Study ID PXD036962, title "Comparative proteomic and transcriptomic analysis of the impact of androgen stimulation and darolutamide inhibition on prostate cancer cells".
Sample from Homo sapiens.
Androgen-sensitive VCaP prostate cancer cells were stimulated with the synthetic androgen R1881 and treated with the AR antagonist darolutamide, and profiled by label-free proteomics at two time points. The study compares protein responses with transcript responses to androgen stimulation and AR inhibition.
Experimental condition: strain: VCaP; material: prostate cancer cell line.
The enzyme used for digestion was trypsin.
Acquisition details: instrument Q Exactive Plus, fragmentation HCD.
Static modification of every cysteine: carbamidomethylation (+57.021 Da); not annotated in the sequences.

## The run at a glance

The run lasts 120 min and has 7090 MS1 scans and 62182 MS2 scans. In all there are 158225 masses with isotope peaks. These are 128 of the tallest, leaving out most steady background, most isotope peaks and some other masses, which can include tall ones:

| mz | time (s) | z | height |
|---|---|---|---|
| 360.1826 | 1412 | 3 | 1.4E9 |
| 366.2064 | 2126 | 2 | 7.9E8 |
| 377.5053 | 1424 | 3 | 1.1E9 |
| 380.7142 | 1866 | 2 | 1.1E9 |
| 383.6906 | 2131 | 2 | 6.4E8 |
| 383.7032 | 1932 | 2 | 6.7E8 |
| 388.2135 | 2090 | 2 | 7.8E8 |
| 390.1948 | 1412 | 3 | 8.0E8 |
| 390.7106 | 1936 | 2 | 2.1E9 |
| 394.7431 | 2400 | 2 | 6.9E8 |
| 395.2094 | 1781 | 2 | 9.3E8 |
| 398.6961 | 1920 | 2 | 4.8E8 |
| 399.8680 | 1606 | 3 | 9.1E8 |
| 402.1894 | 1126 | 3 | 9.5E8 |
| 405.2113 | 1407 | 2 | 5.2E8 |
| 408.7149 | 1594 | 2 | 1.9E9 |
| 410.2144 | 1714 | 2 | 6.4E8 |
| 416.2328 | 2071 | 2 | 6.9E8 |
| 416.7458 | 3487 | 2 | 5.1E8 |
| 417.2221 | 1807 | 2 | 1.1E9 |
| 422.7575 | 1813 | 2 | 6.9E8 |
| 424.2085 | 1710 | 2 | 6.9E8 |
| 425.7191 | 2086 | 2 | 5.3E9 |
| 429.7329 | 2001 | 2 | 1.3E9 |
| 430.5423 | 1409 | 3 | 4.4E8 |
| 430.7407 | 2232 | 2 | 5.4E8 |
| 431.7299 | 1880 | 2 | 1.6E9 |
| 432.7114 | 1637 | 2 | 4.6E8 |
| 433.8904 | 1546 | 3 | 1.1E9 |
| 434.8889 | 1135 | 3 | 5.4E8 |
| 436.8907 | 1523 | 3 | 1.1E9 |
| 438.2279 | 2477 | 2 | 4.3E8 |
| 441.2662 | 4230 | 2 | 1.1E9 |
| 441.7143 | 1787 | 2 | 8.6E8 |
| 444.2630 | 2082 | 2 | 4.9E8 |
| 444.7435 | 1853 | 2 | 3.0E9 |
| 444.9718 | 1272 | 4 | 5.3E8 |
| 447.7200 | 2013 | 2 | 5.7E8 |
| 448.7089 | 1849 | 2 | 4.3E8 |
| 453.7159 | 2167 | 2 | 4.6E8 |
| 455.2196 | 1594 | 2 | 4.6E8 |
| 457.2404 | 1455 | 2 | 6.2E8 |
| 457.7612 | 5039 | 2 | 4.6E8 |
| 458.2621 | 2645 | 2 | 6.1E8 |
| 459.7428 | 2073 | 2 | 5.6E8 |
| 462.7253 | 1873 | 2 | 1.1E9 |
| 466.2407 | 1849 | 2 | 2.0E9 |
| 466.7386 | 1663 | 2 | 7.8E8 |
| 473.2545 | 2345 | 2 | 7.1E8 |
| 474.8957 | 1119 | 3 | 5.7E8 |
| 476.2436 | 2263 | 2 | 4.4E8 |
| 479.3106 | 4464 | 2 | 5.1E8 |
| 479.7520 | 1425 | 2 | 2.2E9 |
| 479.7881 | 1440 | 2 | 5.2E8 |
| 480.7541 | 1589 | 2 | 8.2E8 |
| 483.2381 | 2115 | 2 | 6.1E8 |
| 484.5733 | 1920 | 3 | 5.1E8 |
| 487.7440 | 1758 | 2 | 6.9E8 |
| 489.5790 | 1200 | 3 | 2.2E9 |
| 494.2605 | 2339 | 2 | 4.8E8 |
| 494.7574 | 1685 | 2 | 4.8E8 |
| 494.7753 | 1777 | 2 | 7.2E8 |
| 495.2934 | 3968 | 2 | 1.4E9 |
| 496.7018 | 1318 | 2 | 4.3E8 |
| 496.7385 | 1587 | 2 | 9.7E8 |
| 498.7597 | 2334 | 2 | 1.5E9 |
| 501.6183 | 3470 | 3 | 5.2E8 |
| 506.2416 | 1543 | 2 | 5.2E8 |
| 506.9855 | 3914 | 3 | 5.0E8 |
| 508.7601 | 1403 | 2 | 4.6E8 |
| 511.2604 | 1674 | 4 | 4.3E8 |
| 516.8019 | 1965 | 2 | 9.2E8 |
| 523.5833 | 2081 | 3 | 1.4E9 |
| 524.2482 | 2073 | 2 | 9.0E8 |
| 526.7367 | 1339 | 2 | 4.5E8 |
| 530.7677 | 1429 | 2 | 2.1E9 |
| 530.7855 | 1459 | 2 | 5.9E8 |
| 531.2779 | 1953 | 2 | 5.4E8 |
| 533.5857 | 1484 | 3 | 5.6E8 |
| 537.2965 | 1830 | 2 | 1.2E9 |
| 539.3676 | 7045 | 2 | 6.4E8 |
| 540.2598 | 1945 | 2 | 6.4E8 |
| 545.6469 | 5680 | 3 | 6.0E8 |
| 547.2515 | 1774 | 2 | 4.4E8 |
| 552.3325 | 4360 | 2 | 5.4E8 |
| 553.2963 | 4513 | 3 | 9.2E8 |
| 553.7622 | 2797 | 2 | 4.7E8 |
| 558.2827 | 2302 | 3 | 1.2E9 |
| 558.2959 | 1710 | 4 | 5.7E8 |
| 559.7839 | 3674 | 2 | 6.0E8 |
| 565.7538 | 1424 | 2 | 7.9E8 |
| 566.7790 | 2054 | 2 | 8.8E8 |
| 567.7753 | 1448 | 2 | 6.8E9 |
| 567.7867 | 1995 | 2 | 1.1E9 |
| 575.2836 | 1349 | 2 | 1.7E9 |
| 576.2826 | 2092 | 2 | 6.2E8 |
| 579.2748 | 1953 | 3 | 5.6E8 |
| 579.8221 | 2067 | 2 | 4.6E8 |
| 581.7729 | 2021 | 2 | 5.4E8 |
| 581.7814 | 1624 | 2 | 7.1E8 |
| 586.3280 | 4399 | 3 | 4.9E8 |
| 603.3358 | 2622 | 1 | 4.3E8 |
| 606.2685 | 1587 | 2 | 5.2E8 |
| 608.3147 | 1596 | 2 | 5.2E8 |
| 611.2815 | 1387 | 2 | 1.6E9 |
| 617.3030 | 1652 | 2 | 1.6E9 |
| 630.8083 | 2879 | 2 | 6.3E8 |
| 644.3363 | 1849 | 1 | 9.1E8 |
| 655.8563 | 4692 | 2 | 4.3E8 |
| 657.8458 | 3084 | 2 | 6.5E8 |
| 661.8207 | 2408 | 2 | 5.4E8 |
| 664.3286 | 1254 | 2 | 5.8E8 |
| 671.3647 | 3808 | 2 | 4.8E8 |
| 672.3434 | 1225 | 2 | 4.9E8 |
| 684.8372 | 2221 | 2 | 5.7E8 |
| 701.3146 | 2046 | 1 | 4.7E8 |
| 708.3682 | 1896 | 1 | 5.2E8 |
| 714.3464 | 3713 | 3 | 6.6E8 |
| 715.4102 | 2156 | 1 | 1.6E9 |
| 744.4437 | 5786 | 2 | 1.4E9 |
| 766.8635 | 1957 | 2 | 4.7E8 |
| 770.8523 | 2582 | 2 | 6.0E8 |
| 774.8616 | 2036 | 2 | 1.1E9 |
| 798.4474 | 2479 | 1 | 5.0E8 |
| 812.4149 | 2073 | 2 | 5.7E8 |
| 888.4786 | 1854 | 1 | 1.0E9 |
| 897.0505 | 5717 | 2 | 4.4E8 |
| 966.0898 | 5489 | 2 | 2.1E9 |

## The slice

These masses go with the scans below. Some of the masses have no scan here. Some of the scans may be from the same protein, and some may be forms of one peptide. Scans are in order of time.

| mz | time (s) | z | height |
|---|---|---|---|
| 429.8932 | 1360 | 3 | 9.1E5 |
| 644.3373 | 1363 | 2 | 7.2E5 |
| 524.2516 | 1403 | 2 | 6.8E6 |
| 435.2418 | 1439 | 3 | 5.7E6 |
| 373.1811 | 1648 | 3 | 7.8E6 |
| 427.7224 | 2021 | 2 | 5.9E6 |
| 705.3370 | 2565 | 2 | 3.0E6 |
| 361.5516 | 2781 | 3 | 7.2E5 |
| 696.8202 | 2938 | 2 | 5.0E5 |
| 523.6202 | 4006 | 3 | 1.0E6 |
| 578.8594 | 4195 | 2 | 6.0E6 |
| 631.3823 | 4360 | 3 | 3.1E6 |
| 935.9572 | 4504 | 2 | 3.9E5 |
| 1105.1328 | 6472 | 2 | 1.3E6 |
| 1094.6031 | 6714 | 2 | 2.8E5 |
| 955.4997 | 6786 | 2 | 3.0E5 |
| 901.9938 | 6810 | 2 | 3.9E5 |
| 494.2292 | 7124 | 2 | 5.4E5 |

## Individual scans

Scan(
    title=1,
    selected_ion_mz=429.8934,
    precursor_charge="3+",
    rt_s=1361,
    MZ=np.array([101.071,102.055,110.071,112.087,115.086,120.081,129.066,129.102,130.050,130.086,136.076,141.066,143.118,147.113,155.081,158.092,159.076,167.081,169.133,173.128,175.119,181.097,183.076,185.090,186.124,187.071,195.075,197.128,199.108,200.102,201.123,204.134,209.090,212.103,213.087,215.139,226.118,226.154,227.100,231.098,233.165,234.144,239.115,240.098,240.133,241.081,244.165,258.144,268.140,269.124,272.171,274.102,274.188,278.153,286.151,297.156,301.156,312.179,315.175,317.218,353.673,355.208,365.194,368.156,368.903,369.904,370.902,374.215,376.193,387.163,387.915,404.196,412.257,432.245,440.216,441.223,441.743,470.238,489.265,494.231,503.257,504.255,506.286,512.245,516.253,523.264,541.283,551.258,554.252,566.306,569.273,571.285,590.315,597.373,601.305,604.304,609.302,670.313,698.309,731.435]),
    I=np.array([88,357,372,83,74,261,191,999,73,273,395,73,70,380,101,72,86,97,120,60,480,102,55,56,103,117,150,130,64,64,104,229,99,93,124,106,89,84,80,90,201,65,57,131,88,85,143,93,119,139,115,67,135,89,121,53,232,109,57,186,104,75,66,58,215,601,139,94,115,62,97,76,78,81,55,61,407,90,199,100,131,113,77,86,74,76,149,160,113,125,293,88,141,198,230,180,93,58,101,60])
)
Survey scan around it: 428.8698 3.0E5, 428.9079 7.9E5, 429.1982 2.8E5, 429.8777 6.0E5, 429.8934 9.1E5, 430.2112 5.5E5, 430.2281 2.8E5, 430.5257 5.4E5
Assignments: [(175.119, "y(1) +R"), (374.215, "y(3) +AQ"), (503.257, "y(4) +E"), (604.304, "y(5) +T"), (571.285, "b(5)"), (158.092, "y(1)-NH3"), (440.216, "b(4)-NH3"), (554.252, "b(5)-NH3"), (101.071, "imm(Q)"), (102.055, "imm(E)"), (112.087, "imm(R-NH3)")]
Rank 1: KVDNNLTEAQR (0.90)
Protein: ATP-binding cassette sub-family G member 1 (ABCG1, P45844)
Another precursor seems to contribute: ERPEGETGDLGK [z=3] - y(1) 147.113, y(2) 204.134, b(2) 286.151, y(3) 317.218, y(4) 432.245, y(5) 489.265, b(4) 512.245, y(6) 590.315, b(6) 698.309

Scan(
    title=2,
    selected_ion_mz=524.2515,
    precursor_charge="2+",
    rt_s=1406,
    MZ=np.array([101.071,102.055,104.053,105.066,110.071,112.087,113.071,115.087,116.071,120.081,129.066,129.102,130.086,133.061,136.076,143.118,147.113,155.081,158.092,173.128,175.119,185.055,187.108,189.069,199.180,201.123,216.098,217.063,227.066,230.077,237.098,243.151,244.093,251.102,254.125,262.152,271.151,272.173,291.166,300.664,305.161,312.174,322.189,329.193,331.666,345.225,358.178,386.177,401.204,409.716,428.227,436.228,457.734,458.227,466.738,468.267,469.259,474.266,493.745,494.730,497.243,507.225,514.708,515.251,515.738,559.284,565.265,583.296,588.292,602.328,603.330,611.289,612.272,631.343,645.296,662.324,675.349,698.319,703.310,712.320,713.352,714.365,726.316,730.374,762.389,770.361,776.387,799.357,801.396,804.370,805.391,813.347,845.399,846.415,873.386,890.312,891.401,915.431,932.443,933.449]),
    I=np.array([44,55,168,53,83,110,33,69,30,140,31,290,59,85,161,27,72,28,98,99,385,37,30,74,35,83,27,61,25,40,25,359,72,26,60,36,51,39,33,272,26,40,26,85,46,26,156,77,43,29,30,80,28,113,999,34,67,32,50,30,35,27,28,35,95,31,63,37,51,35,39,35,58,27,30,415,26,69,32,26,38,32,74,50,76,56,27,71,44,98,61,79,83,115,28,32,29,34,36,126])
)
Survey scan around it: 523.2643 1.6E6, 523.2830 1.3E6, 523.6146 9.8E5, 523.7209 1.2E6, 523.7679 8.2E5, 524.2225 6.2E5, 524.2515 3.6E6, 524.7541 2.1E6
Assignments: [(175.119, "y(1) +R"), (322.189, "y(2) +F"), (436.228, "y(3) +N"), (662.324, "y(5) +PE"), (331.666, "y(5)++"), (409.716, "y(6)++ +R"), (466.738, "y(7)++ +N"), (230.077, "b(2) +DN"), (386.177, "b(3) +R"), (612.272, "b(5) +PE"), (726.316, "b(6) +N"), (873.386, "b(7) +F"), (158.092, "y(1)-NH3"), (305.161, "y(2)-NH3"), (645.296, "y(5)-NH3"), (801.396, "y(6)-NH3"), (401.204, "y(6)-NH3++"), (457.734, "y(7)-H2O++"), (458.227, "y(7)-NH3++"), (698.319, "a(6)"), (515.251, "parent-H2O++"), (515.738, "parent-NH3++"), (497.243, "internal NRPE"), (102.055, "imm(E)"), (112.087, "imm(R-NH3)"), (120.081, "imm(F)")]
Rank 1: DNRPENFR (0.99)
Protein: Zinc finger protein with KRAB and SCAN domains 8 (ZKSCAN8, Q15776)

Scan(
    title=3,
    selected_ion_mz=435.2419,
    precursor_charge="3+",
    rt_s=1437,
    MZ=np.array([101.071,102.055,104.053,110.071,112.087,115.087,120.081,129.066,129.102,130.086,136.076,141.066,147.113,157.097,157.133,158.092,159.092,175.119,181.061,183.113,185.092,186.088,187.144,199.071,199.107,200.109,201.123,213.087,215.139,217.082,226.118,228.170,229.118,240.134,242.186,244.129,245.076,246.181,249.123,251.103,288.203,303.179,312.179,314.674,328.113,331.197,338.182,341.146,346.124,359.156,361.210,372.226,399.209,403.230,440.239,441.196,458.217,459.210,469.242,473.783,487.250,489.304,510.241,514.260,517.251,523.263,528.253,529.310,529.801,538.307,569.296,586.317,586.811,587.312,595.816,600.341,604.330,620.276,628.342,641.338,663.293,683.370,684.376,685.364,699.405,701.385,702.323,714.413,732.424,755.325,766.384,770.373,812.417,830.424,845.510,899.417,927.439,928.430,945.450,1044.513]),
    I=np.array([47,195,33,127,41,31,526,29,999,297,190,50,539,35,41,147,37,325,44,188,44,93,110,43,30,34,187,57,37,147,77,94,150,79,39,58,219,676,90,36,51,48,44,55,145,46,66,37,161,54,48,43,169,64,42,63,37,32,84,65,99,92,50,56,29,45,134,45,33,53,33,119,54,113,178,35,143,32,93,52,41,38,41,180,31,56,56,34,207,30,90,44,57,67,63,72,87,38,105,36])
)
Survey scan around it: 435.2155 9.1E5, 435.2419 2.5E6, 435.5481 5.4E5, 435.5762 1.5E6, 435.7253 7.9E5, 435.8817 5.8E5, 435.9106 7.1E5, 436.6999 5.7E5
Assignments: [(147.113, "y(1) +K"), (246.181, "y(2) +V"), (361.210, "y(3) +D"), (489.304, "y(4) +K"), (604.330, "y(5) +D"), (732.424, "y(6) +K"), (845.510, "y(7) +I"), (473.783, "y(8)++ +T"), (538.307, "y(9)++ +E"), (595.816, "y(10)++ +D"), (229.118, "b(2) +LD"), (459.210, "b(4) +ET"), (129.102, "y(1)-H2O"), (130.086, "y(1)-NH3"), (228.170, "y(2)-H2O"), (586.317, "y(5)-H2O"), (714.413, "y(6)-H2O"), (586.811, "y(10)-H2O++"), (441.196, "b(4)-H2O"), (683.370, "b(6)-NH3"), (399.209, "b(7)-H2O++"), (201.123, "a(2)"), (328.113, "internal DET-H2O"), (346.124, "internal DET"), (359.156, "internal DKD"), (372.226, "internal KDK"), (487.250, "internal KDKD"), (102.055, "imm(E)")]
Rank 1: LDETIKDKDVK (0.99)
Protein: N-alpha-acetyltransferase 16, NatA auxiliary subunit (NAA16, Q6N069)

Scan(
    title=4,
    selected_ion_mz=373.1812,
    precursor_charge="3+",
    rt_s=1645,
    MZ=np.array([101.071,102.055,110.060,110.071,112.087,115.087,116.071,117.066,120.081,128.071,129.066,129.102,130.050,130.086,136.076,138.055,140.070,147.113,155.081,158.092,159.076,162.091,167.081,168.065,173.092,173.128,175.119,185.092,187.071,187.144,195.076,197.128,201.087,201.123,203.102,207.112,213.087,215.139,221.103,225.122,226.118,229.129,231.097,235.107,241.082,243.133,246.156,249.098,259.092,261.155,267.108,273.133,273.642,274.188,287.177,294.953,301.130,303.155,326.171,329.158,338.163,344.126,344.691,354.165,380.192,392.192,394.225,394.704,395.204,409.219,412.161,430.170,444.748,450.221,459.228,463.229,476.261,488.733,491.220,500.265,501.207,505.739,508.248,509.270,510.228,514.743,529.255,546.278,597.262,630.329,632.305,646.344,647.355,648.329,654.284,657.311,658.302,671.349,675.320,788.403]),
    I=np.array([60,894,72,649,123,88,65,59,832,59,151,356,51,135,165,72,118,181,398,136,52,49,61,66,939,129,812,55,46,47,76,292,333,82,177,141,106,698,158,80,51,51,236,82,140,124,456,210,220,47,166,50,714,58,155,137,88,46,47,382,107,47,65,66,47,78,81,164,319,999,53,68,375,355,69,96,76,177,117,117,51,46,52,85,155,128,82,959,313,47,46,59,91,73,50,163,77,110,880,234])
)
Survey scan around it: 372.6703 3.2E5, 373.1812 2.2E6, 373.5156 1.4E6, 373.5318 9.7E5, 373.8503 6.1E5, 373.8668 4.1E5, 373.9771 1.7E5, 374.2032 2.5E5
Assignments: [(175.119, "y(1) +R"), (246.156, "y(2) +A"), (409.219, "y(3) +Y"), (546.278, "y(4) +H"), (273.642, "y(4)++"), (675.320, "y(5) +E"), (338.163, "y(5)++"), (788.403, "y(6) +I"), (394.704, "y(6)++"), (459.228, "y(7)++ +E"), (201.087, "b(2) +AE"), (158.092, "y(1)-NH3"), (229.129, "y(2)-NH3"), (392.192, "y(3)-NH3"), (529.255, "y(4)-NH3"), (657.311, "y(5)-H2O"), (329.158, "y(5)-H2O++"), (450.221, "y(7)-H2O++"), (514.743, "y(8)-H2O++"), (173.092, "a(2)"), (207.112, "internal YA-CO"), (215.139, "internal EI-CO"), (225.122, "internal EI-H2O"), (231.097, "internal EE-CO"), (235.107, "internal YA"), (241.082, "internal EE-H2O"), (243.133, "internal EI"), (249.098, "internal EH-H2O"), (259.092, "internal EE"), (267.108, "internal EH"), (273.133, "internal HY-CO"), (301.130, "internal HY"), (380.192, "internal IEH"), (412.161, "internal EHY-H2O"), (430.170, "internal EHY"), (501.207, "internal EHYA"), (102.055, "imm(E)"), (110.071, "imm(H)"), (112.087, "imm(R-NH3)"), (136.076, "imm(Y)")]
Rank 1: AEEIEHYAR (0.99)
Protein: NBAS subunit of NRZ tethering complex (NBAS, A2RRP1)

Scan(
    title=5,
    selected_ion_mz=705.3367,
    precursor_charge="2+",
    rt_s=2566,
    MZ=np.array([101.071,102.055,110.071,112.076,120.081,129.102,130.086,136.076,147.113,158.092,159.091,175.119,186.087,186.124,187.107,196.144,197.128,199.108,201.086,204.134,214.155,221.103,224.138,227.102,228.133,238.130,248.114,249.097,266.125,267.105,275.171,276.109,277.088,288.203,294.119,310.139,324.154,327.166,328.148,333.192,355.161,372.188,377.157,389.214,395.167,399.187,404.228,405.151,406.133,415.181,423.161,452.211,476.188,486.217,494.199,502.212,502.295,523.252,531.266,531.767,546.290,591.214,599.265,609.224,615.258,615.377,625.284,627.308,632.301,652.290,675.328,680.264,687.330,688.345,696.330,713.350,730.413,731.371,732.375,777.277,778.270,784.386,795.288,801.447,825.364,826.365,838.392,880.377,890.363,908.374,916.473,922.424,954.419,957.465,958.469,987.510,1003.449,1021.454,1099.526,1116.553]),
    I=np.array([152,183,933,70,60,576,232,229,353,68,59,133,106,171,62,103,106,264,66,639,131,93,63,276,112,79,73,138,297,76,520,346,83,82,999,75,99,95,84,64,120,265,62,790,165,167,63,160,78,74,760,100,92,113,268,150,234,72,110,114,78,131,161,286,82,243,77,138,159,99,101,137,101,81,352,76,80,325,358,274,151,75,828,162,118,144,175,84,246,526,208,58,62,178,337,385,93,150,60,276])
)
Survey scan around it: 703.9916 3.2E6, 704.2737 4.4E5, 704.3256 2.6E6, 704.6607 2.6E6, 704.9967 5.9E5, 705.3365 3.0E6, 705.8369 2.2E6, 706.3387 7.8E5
Assignments: [(147.113, "y(1) +K"), (204.134, "y(2) +G"), (275.171, "y(3) +A"), (389.214, "y(4) +N"), (502.295, "y(5) +I"), (615.377, "y(6) +L"), (730.413, "y(7) +D"), (801.447, "y(8) +A"), (916.473, "y(9) +D"), (987.510, "y(10) +A"), (1116.553, "y(11) +E"), (627.308, "y(12)++ +H"), (294.119, "b(2) +[Formyl]-QH"), (423.161, "b(3) +E"), (494.199, "b(4) +A"), (609.224, "b(5) +D"), (680.264, "b(6) +A"), (795.288, "b(7) +D"), (908.374, "b(8) +L"), (1021.454, "b(9) +I"), (129.102, "y(1)-H2O"), (130.086, "y(1)-NH3"), (186.124, "y(2)-H2O"), (187.107, "y(2)-NH3"), (372.188, "y(4)-NH3"), (1099.526, "y(11)-NH3"), (276.109, "b(2)-H2O"), (405.151, "b(3)-H2O"), (406.133, "b(3)-NH3"), (476.188, "b(4)-H2O"), (591.214, "b(5)-H2O"), (777.277, "b(7)-H2O"), (778.270, "b(7)-NH3"), (890.363, "b(8)-H2O"), (1003.449, "b(9)-H2O"), (266.125, "a(2)"), (395.167, "a(3)"), (880.377, "a(8)"), (696.330, "parent-H2O++"), (158.092, "internal NA-CO"), (186.087, "internal NA"), (201.086, "internal EA"), (228.133, "internal IN"), (415.181, "internal DADL"), (101.071, "imm(Q)"), (102.055, "imm(E)"), (110.071, "imm(H)")]
Rank 1: [Formyl]-QHEADADLINAGK (0.90)
Protein: Succinyl-CoA:3-ketoacid coenzyme A transferase 1, mitochondrial (OXCT1, P55809)

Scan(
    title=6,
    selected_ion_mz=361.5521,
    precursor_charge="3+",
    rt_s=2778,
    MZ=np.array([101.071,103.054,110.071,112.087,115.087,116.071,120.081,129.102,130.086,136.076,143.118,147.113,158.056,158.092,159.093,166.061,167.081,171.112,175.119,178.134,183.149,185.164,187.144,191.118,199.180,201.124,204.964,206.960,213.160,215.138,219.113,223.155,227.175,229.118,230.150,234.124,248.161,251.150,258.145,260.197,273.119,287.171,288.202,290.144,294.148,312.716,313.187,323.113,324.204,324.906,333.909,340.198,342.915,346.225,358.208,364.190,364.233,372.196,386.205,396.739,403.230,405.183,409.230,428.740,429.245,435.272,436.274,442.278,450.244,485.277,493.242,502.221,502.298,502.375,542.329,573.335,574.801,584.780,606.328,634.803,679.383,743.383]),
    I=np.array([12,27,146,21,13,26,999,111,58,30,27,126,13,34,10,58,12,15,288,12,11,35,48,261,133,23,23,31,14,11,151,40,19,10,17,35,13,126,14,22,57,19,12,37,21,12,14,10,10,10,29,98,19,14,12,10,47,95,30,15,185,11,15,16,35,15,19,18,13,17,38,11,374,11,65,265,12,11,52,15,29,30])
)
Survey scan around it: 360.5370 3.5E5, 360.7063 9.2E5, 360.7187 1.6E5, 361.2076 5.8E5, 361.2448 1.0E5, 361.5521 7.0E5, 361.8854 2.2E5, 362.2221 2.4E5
Assignments: [(147.113, "y(1) +K"), (294.148, "y(2) +M[Oxidation]"), (493.242, "y(4) +AQ"), (606.328, "y(5) +L"), (743.383, "y(6) +H"), (372.196, "y(6)++"), (428.740, "y(7)++ +I"), (485.277, "y(8)++ +I"), (227.175, "b(2) +LI"), (129.102, "y(1)-H2O"), (130.086, "y(1)-NH3"), (230.150, "y(2)-CH4SO"), (358.208, "y(3)-CH4SO"), (405.183, "y(3)-NH3"), (429.245, "y(4)-CH4SO"), (542.329, "y(5)-CH4SO"), (679.383, "y(6)-CH4SO"), (340.198, "y(6)-CH4SO++"), (396.739, "y(7)-CH4SO++"), (199.180, "a(2)"), (101.071, "imm(Q)"), (110.071, "imm(H)")]
Rank 1: LIIHLAQM[Oxidation]K (0.99)
Protein: Transmembrane prolyl 4-hydroxylase (P4HTM, Q9NXG6)

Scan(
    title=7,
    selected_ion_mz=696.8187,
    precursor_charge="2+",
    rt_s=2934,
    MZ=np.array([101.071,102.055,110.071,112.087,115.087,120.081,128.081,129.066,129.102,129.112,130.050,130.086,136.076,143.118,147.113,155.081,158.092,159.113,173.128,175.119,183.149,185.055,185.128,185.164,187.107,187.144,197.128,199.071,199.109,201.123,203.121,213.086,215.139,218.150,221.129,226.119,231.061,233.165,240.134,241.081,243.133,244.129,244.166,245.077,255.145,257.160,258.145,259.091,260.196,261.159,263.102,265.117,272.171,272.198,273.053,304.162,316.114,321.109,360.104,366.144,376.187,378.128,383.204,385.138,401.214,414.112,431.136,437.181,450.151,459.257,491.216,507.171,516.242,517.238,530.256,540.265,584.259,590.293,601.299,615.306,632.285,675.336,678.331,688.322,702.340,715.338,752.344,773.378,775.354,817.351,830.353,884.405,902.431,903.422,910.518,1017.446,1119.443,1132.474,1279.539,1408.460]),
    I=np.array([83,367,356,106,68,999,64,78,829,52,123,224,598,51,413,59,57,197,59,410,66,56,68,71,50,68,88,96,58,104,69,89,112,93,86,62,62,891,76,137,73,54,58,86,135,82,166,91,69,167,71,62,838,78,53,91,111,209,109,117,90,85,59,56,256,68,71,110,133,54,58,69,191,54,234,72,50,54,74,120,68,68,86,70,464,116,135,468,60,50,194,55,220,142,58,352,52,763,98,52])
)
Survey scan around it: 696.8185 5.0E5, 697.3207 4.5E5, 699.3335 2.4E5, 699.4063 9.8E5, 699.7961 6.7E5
Assignments: [(175.119, "y(1) +R"), (272.171, "y(2) +P"), (401.214, "y(3) +E"), (516.242, "y(4) +D"), (615.306, "y(5) +V"), (702.340, "y(6) +S"), (773.378, "y(7) +A"), (1017.446, "y(9) +DE"), (1132.474, "y(10) +D"), (1279.539, "y(11) +F"), (261.159, "b(2) +LF"), (376.187, "b(3) +D"), (491.216, "b(4) +D"), (158.092, "y(1)-NH3"), (255.145, "y(2)-NH3"), (383.204, "y(3)-H2O"), (884.405, "y(8)-H2O"), (233.165, "a(2)"), (159.113, "internal SV-CO"), (187.107, "internal SV"), (231.061, "internal DD"), (240.134, "internal ASV-H2O"), (245.077, "internal DE"), (258.145, "internal ASV"), (263.102, "internal FD"), (316.114, "internal DEA"), (360.104, "internal DDE"), (378.128, "internal FDD"), (507.171, "internal FDDE"), (102.055, "imm(E)"), (112.087, "imm(R-NH3)"), (120.081, "imm(F)"), (129.112, "imm(R)")]
Rank 1: LFDDEASVDEPR (0.99)
Protein: InaD-like protein (PATJ, Q8NI35)

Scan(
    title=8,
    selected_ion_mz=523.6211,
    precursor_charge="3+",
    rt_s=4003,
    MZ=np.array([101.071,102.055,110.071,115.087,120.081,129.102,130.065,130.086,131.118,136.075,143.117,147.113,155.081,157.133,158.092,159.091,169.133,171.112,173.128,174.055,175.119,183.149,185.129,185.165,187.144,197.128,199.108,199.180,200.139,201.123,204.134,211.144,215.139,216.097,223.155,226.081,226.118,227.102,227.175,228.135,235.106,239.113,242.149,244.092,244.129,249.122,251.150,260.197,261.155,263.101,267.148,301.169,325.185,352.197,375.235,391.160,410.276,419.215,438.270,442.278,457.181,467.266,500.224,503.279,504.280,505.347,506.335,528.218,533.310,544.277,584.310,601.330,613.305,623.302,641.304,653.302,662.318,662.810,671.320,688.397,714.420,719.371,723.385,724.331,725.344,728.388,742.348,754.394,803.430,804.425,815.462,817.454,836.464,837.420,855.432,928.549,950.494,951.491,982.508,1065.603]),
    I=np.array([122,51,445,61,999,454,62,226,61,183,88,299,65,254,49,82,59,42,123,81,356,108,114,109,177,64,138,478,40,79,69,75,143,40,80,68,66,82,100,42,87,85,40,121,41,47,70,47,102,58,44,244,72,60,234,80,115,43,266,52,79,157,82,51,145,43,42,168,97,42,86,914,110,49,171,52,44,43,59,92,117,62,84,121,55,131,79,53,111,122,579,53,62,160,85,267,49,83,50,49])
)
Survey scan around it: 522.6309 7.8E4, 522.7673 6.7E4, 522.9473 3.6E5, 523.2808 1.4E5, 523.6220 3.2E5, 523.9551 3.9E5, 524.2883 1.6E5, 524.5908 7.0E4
Assignments: [(175.119, "y(1) +R"), (375.235, "y(3) +SL"), (504.280, "y(4) +E"), (601.330, "y(5) +P"), (301.169, "y(5)++"), (714.420, "y(6) +I"), (815.462, "y(7) +T"), (928.549, "y(8) +I"), (1065.603, "y(9) +H"), (533.310, "y(9)++"), (728.388, "y(12)++ +AW[Dioxidation]T"), (185.129, "b(2) +IA"), (641.304, "b(5) +W[Dioxidation]TH"), (754.394, "b(6) +I"), (855.432, "b(7) +T"), (158.092, "y(1)-NH3"), (244.129, "y(4)-NH3++"), (584.310, "y(5)-NH3"), (719.371, "y(12)-H2O++"), (623.302, "b(5)-H2O"), (837.420, "b(7)-H2O"), (419.215, "b(7)-H2O++"), (157.133, "a(2)"), (613.305, "a(5)"), (352.197, "internal THI"), (391.160, "internal AW[Dioxidation]T"), (457.181, "internal W[Dioxidation]TH"), (528.218, "internal AW[Dioxidation]TH"), (102.055, "imm(E)"), (110.071, "imm(H)"), (159.091, "imm(W)")]
Rank 1: IAW[Dioxidation]THITIPESLR (0.85)
Protein: Toll-interacting protein (TOLLIP, Q9H0E2)

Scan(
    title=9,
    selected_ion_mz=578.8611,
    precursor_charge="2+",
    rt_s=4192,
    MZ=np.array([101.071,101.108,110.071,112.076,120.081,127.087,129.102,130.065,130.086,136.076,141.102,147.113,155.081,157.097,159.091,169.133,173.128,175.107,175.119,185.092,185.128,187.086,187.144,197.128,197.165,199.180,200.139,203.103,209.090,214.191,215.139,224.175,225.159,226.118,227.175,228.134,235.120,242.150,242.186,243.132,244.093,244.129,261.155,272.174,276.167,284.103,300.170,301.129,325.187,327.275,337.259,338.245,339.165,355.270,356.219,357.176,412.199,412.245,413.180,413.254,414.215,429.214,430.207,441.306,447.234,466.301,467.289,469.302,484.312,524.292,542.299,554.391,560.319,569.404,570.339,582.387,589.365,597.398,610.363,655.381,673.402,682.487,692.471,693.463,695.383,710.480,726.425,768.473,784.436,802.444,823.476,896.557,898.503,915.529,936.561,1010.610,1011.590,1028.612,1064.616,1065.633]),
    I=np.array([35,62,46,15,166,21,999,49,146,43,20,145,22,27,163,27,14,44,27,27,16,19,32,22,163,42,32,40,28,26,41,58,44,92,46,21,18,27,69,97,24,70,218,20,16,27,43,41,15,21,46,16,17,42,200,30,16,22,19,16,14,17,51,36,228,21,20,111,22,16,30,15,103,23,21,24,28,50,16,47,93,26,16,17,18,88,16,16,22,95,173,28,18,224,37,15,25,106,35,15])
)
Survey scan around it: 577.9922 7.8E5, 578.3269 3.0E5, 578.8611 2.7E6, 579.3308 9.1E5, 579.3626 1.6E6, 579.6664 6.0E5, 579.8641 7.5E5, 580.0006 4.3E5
Assignments: [(147.113, "y(1) +K"), (261.155, "y(2) +N"), (447.234, "y(3) +W"), (560.319, "y(4) +L"), (673.402, "y(5) +L"), (802.444, "y(6) +E"), (915.529, "y(7) +L"), (1028.612, "y(8) +L"), (242.186, "b(2) +KL"), (355.270, "b(3) +L"), (484.312, "b(4) +E"), (597.398, "b(5) +L"), (710.480, "b(6) +L"), (896.557, "b(7) +W"), (1010.610, "b(8) +N"), (129.102, "y(1)-H2O"), (130.086, "y(1)-NH3"), (244.129, "y(2)-NH3"), (430.207, "y(3)-NH3"), (784.436, "y(6)-H2O"), (898.503, "y(7)-NH3"), (1011.590, "y(8)-NH3"), (224.175, "b(2)-H2O"), (225.159, "b(2)-NH3"), (337.259, "b(3)-H2O"), (338.245, "b(3)-NH3"), (466.301, "b(4)-H2O"), (467.289, "b(4)-NH3"), (692.471, "b(6)-H2O"), (101.108, "a(1)"), (214.191, "a(2)"), (327.275, "a(3)"), (569.404, "a(5)"), (682.487, "a(6)"), (570.339, "parent-NH3++"), (199.180, "internal LL-CO"), (215.139, "internal LE-CO"), (227.175, "internal LL"), (243.132, "internal LE"), (272.174, "internal LW-CO"), (300.170, "internal LW"), (301.129, "internal WN"), (356.219, "internal LLE"), (413.254, "internal LLW"), (414.215, "internal LWN"), (469.302, "internal LLEL"), (542.299, "internal ELLW"), (159.091, "imm(W)")]
Rank 1: KLLELLWNK (0.99)
Protein: COP9 signalosome complex subunit 5 (COPS5, Q92905)

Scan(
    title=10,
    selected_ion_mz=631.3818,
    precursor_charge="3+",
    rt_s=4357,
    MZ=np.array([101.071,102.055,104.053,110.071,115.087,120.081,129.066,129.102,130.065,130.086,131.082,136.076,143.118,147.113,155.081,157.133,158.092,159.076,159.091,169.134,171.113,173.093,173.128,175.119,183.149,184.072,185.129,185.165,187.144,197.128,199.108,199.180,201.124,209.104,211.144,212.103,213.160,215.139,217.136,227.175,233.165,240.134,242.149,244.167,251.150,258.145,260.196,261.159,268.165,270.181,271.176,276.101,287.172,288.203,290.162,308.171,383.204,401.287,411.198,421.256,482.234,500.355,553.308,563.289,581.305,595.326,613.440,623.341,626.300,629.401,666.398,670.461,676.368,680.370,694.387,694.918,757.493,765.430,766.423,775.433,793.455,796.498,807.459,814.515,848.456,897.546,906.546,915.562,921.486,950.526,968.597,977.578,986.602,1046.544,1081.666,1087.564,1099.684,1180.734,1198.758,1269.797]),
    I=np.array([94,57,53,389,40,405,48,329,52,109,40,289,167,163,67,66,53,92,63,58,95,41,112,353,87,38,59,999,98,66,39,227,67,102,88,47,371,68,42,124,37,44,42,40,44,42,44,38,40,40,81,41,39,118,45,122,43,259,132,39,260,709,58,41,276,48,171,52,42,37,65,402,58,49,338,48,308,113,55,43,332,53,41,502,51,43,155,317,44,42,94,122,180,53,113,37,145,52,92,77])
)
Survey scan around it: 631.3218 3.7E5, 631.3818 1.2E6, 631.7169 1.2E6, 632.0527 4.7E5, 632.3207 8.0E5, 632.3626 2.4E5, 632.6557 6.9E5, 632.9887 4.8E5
Assignments: [(175.119, "y(1) +R"), (288.203, "y(2) +I"), (401.287, "y(3) +I"), (500.355, "y(4) +V"), (613.440, "y(5) +I"), (670.461, "y(6) +G"), (757.493, "y(7) +S"), (814.515, "y(8) +G"), (915.562, "y(9) +T"), (986.602, "y(10) +A"), (1099.684, "y(11) +L"), (1198.758, "y(12) +V"), (1269.797, "y(13) +A"), (213.160, "b(2) +LV"), (694.387, "b(7)"), (793.455, "b(8) +V"), (906.546, "b(9) +L"), (977.578, "b(10) +A"), (158.092, "y(1)-NH3"), (271.176, "y(2)-NH3"), (796.498, "y(8)-H2O"), (897.546, "y(9)-H2O"), (968.597, "y(10)-H2O"), (1081.666, "y(11)-H2O"), (1180.734, "y(12)-H2O"), (694.918, "y(14)-H2O++"), (185.165, "a(2)"), (666.398, "a(7)"), (131.082, "internal TG-CO"), (143.118, "internal AV-CO"), (155.081, "internal AT-H2O"), (157.133, "internal LA-CO"), (159.076, "internal TG"), (171.113, "internal AV"), (173.093, "internal AT"), (185.129, "internal LA"), (199.180, "internal II-CO"), (209.104, "internal HA"), (227.175, "internal II"), (240.134, "internal SGI-H2O"), (258.145, "internal SGI"), (270.181, "internal GIV"), (308.171, "internal VHA"), (411.198, "internal SSVH"), (421.256, "internal HAVL"), (110.071, "imm(H)")]
Rank 1: LVSSVHAVLATGSGIVIIR (0.99)
Protein: TLC domain-containing protein 3A (TLCD3A, Q8TBR7)

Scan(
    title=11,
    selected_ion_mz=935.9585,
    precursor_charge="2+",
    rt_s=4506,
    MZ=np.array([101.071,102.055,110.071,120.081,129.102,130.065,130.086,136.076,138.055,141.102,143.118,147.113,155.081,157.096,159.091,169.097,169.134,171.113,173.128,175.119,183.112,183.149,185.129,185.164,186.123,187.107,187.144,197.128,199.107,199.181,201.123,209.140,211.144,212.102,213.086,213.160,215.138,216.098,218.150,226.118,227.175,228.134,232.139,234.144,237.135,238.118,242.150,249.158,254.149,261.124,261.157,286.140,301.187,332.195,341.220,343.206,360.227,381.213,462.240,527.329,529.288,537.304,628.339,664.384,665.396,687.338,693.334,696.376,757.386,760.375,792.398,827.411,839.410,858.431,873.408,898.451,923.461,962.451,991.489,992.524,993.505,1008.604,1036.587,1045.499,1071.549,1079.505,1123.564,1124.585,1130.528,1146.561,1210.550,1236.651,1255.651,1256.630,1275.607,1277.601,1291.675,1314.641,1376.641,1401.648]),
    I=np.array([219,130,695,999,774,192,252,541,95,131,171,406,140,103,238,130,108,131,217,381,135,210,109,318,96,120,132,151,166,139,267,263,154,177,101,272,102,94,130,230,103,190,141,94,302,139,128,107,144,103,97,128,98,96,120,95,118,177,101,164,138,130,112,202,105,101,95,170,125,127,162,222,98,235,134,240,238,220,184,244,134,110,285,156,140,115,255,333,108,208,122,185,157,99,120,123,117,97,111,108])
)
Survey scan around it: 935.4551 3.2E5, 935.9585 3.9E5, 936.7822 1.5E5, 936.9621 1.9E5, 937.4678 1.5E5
Assignments: [(175.119, "y(1) +R"), (343.206, "y(3) +PA"), (760.375, "y(7)"), (962.451, "y(9) +AM"), (213.160, "b(2) +VL"), (360.227, "b(3) +F"), (696.376, "y(7)-CH4SO"), (827.411, "y(8)-CH4SO"), (898.451, "y(9)-CH4SO"), (1146.561, "y(11)-CH4SO"), (1275.607, "y(12)-CH4SO"), (185.164, "a(2)"), (102.055, "imm(E)"), (120.081, "imm(F)")]
Rank 1: VLFATETFAMGVNM[Oxidation]PAR (0.90)
Protein: Superkiller complex protein 2 (SKIC2, Q15477)

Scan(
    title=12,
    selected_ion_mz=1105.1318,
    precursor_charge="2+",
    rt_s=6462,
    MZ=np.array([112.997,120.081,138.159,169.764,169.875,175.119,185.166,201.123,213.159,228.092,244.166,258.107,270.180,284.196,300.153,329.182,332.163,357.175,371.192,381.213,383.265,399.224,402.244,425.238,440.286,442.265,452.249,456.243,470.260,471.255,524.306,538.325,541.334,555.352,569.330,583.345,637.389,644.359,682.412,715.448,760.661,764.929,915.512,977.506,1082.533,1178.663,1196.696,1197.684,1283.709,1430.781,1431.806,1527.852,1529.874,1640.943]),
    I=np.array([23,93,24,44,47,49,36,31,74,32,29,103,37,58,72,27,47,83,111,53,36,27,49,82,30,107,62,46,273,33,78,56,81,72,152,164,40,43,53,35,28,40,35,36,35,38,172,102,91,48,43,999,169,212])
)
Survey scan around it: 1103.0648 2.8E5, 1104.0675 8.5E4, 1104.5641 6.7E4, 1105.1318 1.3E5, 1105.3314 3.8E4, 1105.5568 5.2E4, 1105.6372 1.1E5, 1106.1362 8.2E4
Assignments: [(175.119, "y(1) +R"), (402.244, "y(4) +GIG"), (715.448, "y(7) +VTL"), (915.512, "y(9) +AE"), (1196.696, "y(12) +PAL"), (1430.781, "y(14) +FS"), (1527.852, "y(15) +P"), (1640.943, "y(16) +L"), (213.159, "b(2) +VL"), (270.180, "b(3) +G"), (399.224, "b(4) +E"), (470.260, "b(5) +A"), (569.330, "b(6) +V"), (682.412, "b(7) +L"), (381.213, "b(4)-H2O"), (452.249, "b(5)-H2O"), (185.166, "a(2)"), (442.265, "a(5)"), (541.334, "a(6)"), (201.123, "internal VT"), (258.107, "internal GEA"), (284.196, "internal AVL"), (300.153, "internal LGE"), (332.163, "internal PFS"), (357.175, "internal GEAV"), (371.192, "internal LGEA"), (120.081, "imm(F)")]
Rank 1: VLGEAVLPFSPALAEVTLGIGR (0.99)
Protein: Cell cycle checkpoint control protein RAD9A (RAD9A, Q99638)

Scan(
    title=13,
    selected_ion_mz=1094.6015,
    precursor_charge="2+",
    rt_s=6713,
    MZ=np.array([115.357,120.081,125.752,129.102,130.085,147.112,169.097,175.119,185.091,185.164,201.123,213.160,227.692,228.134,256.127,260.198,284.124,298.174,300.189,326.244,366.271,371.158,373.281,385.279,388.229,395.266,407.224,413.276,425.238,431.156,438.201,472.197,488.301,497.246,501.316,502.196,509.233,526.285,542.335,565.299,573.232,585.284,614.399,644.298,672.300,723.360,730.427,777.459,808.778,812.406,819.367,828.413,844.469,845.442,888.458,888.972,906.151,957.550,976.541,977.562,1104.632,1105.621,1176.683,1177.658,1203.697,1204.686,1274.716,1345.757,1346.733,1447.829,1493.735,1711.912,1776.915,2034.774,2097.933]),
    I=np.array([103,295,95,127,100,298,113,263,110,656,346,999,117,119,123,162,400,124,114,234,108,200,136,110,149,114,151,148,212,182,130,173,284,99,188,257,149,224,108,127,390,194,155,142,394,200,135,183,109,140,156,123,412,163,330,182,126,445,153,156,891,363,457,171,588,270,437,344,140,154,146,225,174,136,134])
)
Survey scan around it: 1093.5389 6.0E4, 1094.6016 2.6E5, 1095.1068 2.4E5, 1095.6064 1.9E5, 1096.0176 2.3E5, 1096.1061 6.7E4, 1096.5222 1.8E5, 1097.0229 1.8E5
Assignments: [(147.112, "y(1) +K"), (260.198, "y(2) +I"), (373.281, "y(3) +L"), (488.301, "y(4) +D"), (730.427, "y(6) +LE"), (844.469, "y(7) +N"), (957.550, "y(8) +I"), (1104.632, "y(9) +F"), (1203.697, "y(10) +V"), (1274.716, "y(11) +A"), (1345.757, "y(12) +A"), (888.458, "y(16)++"), (213.160, "b(2) +LV"), (326.244, "b(3) +L"), (413.276, "b(4) +S"), (129.102, "y(1)-H2O"), (130.085, "y(1)-NH3"), (1711.912, "y(16)-CH4SO"), (395.266, "b(4)-H2O"), (185.164, "a(2)"), (385.279, "a(4)"), (169.097, "internal PA"), (185.091, "internal SP"), (201.123, "internal LS"), (228.134, "internal IN"), (256.127, "internal SPA"), (284.124, "internal PAD"), (298.174, "internal LSP"), (300.189, "internal VLS"), (371.158, "internal SPAD"), (431.156, "internal PADM[Oxidation]"), (502.196, "internal PADM[Oxidation]A"), (573.232, "internal PADM[Oxidation]AA"), (120.081, "imm(F)")]
Rank 1: LVLSPADM[Oxidation]AAVFINLEDLIK (0.99)
Protein: Guanine nucleotide exchange factor VAV2 (VAV2, P52735)

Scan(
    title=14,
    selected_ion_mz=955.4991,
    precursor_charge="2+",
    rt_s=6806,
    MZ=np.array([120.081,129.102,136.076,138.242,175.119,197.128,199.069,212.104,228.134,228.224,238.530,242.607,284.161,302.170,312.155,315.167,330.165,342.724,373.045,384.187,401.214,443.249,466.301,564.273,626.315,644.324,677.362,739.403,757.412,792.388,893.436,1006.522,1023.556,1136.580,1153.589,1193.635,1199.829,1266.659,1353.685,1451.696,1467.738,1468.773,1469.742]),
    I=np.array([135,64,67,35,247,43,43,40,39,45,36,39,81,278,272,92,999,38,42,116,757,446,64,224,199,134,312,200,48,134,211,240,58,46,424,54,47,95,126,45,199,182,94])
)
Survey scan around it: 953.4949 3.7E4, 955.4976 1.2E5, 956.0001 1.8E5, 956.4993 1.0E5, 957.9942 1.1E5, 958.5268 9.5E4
Assignments: [(175.119, "y(1) +R"), (401.214, "y(3) +PE"), (564.273, "y(4) +Y"), (677.362, "y(5) +L"), (792.388, "y(6) +D"), (893.436, "y(7) +T"), (1006.522, "y(8) +L"), (1153.589, "y(9) +F"), (1467.738, "y(12) +NSL"), (330.165, "b(3) +[Formyl]-STL"), (443.249, "b(4) +I"), (644.324, "b(6) +NS"), (757.412, "b(7) +L"), (384.187, "y(3)-NH3"), (199.069, "b(2)-H2O"), (312.155, "b(3)-H2O"), (626.315, "b(6)-H2O"), (739.403, "b(7)-H2O"), (302.170, "a(3)"), (228.134, "internal IN"), (315.167, "internal INS"), (120.081, "imm(F)"), (136.076, "imm(Y)")]
Rank 1: [Formyl]-STLINSLFLTDLYPER (0.90)
Protein: Septin-2 (SEPTIN2, Q15019)

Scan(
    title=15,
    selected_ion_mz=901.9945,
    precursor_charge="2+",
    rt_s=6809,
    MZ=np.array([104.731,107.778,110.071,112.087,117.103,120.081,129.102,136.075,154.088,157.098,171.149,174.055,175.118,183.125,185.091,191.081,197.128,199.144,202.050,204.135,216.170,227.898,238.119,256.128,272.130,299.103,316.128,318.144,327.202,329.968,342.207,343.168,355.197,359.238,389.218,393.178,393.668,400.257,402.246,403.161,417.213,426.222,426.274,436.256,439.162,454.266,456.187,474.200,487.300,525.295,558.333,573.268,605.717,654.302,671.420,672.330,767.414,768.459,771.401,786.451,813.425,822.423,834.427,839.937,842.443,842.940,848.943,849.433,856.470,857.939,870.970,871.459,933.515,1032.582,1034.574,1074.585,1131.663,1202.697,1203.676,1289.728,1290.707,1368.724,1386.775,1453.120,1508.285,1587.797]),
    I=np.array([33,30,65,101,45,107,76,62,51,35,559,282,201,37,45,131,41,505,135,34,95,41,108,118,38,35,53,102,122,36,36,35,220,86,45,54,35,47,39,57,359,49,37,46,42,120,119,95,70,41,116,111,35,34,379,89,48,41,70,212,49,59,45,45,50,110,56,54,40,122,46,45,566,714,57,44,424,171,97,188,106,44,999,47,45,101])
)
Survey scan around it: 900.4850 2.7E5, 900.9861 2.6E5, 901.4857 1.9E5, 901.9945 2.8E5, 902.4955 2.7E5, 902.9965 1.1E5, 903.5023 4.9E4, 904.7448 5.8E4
Assignments: [(175.118, "y(1) +R"), (359.238, "y(3) +AL"), (487.300, "y(4) +Q"), (558.333, "y(5) +A"), (671.420, "y(6) +L"), (786.451, "y(7) +D"), (933.515, "y(8) +F"), (1032.582, "y(9) +V"), (1131.663, "y(10) +V"), (1202.697, "y(11) +A"), (1289.728, "y(12) +S"), (1386.775, "y(13) +P"), (199.144, "b(2) +VV"), (417.213, "b(3) +W[Dioxidation]"), (672.330, "b(6) +PSA"), (771.401, "b(7) +V"), (342.207, "y(3)-NH3"), (1587.797, "y(14)-NH3"), (171.149, "a(2)"), (389.218, "a(3)"), (157.098, "internal PS-CO"), (185.091, "internal PS"), (238.119, "internal PSA-H2O"), (256.128, "internal PSA"), (316.128, "internal W[Dioxidation]P"), (318.144, "internal VW[Dioxidation]"), (355.197, "internal PSAV"), (403.161, "internal W[Dioxidation]PS"), (454.266, "internal PSAVV"), (474.200, "internal W[Dioxidation]PSA"), (112.087, "imm(R-NH3)"), (120.081, "imm(F)")]
Rank 1: VVW[Dioxidation]PSAVVFDLAQALR (0.90)
Protein: Guanine nucleotide exchange factor VAV2 (VAV2, P52735)

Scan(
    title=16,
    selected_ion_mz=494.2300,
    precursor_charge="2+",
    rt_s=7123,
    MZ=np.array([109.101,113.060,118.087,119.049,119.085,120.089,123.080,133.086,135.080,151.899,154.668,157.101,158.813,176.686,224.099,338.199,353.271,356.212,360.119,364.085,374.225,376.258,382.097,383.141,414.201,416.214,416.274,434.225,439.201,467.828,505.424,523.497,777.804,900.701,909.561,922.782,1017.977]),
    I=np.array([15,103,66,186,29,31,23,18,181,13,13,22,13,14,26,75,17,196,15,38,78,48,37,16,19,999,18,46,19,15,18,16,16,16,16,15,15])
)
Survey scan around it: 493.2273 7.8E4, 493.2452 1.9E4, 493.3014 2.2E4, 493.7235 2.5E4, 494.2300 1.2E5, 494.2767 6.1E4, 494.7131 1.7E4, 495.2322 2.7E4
Assignments: nothing assigned
Rank 1: unknown

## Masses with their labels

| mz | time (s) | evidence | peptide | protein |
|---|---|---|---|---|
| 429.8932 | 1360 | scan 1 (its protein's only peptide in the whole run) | KVDNNLTEAQR | ABCG1 (rests on one peptide) |
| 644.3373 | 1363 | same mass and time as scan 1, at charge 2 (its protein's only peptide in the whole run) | KVDNNLTEAQR | ABCG1 (rests on one peptide) |
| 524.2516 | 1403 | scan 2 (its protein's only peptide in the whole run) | DNRPENFR | ZKSCAN8 (rests on one peptide) |
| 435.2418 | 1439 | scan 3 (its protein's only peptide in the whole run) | LDETIKDKDVK | NAA16 (rests on one peptide) |
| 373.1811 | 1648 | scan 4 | AEEIEHYAR | NBAS |
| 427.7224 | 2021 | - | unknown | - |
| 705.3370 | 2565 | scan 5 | [Formyl]-QHEADADLINAGK | OXCT1 |
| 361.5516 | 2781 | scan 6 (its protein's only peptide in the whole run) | LIIHLAQM[Oxidation]K | P4HTM (rests on one peptide) |
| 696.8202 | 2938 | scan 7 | LFDDEASVDEPR | PATJ |
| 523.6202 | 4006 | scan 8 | IAW[Dioxidation]THITIPESLR | TOLLIP |
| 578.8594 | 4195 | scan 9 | KLLELLWNK | COPS5 |
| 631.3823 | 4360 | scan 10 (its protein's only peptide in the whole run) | LVSSVHAVLATGSGIVIIR | TLCD3A (rests on one peptide) |
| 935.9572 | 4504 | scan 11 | VLFATETFAMGVNM[Oxidation]PAR | SKIC2 |
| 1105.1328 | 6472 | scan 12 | VLGEAVLPFSPALAEVTLGIGR | RAD9A |
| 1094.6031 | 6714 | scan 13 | LVLSPADM[Oxidation]AAVFINLEDLIK | VAV2 |
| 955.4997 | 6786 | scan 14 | [Formyl]-STLINSLFLTDLYPER | SEPTIN2 |
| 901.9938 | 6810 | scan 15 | VVW[Dioxidation]PSAVVFDLAQALR | VAV2 |
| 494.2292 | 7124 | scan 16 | unknown | - |

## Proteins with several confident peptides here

- Scans 13 and 15: 2 peptides of Guanine nucleotide exchange factor VAV2 (VAV2, P52735). These scans cover residues 23-38 and 230-249 of its 878 residues.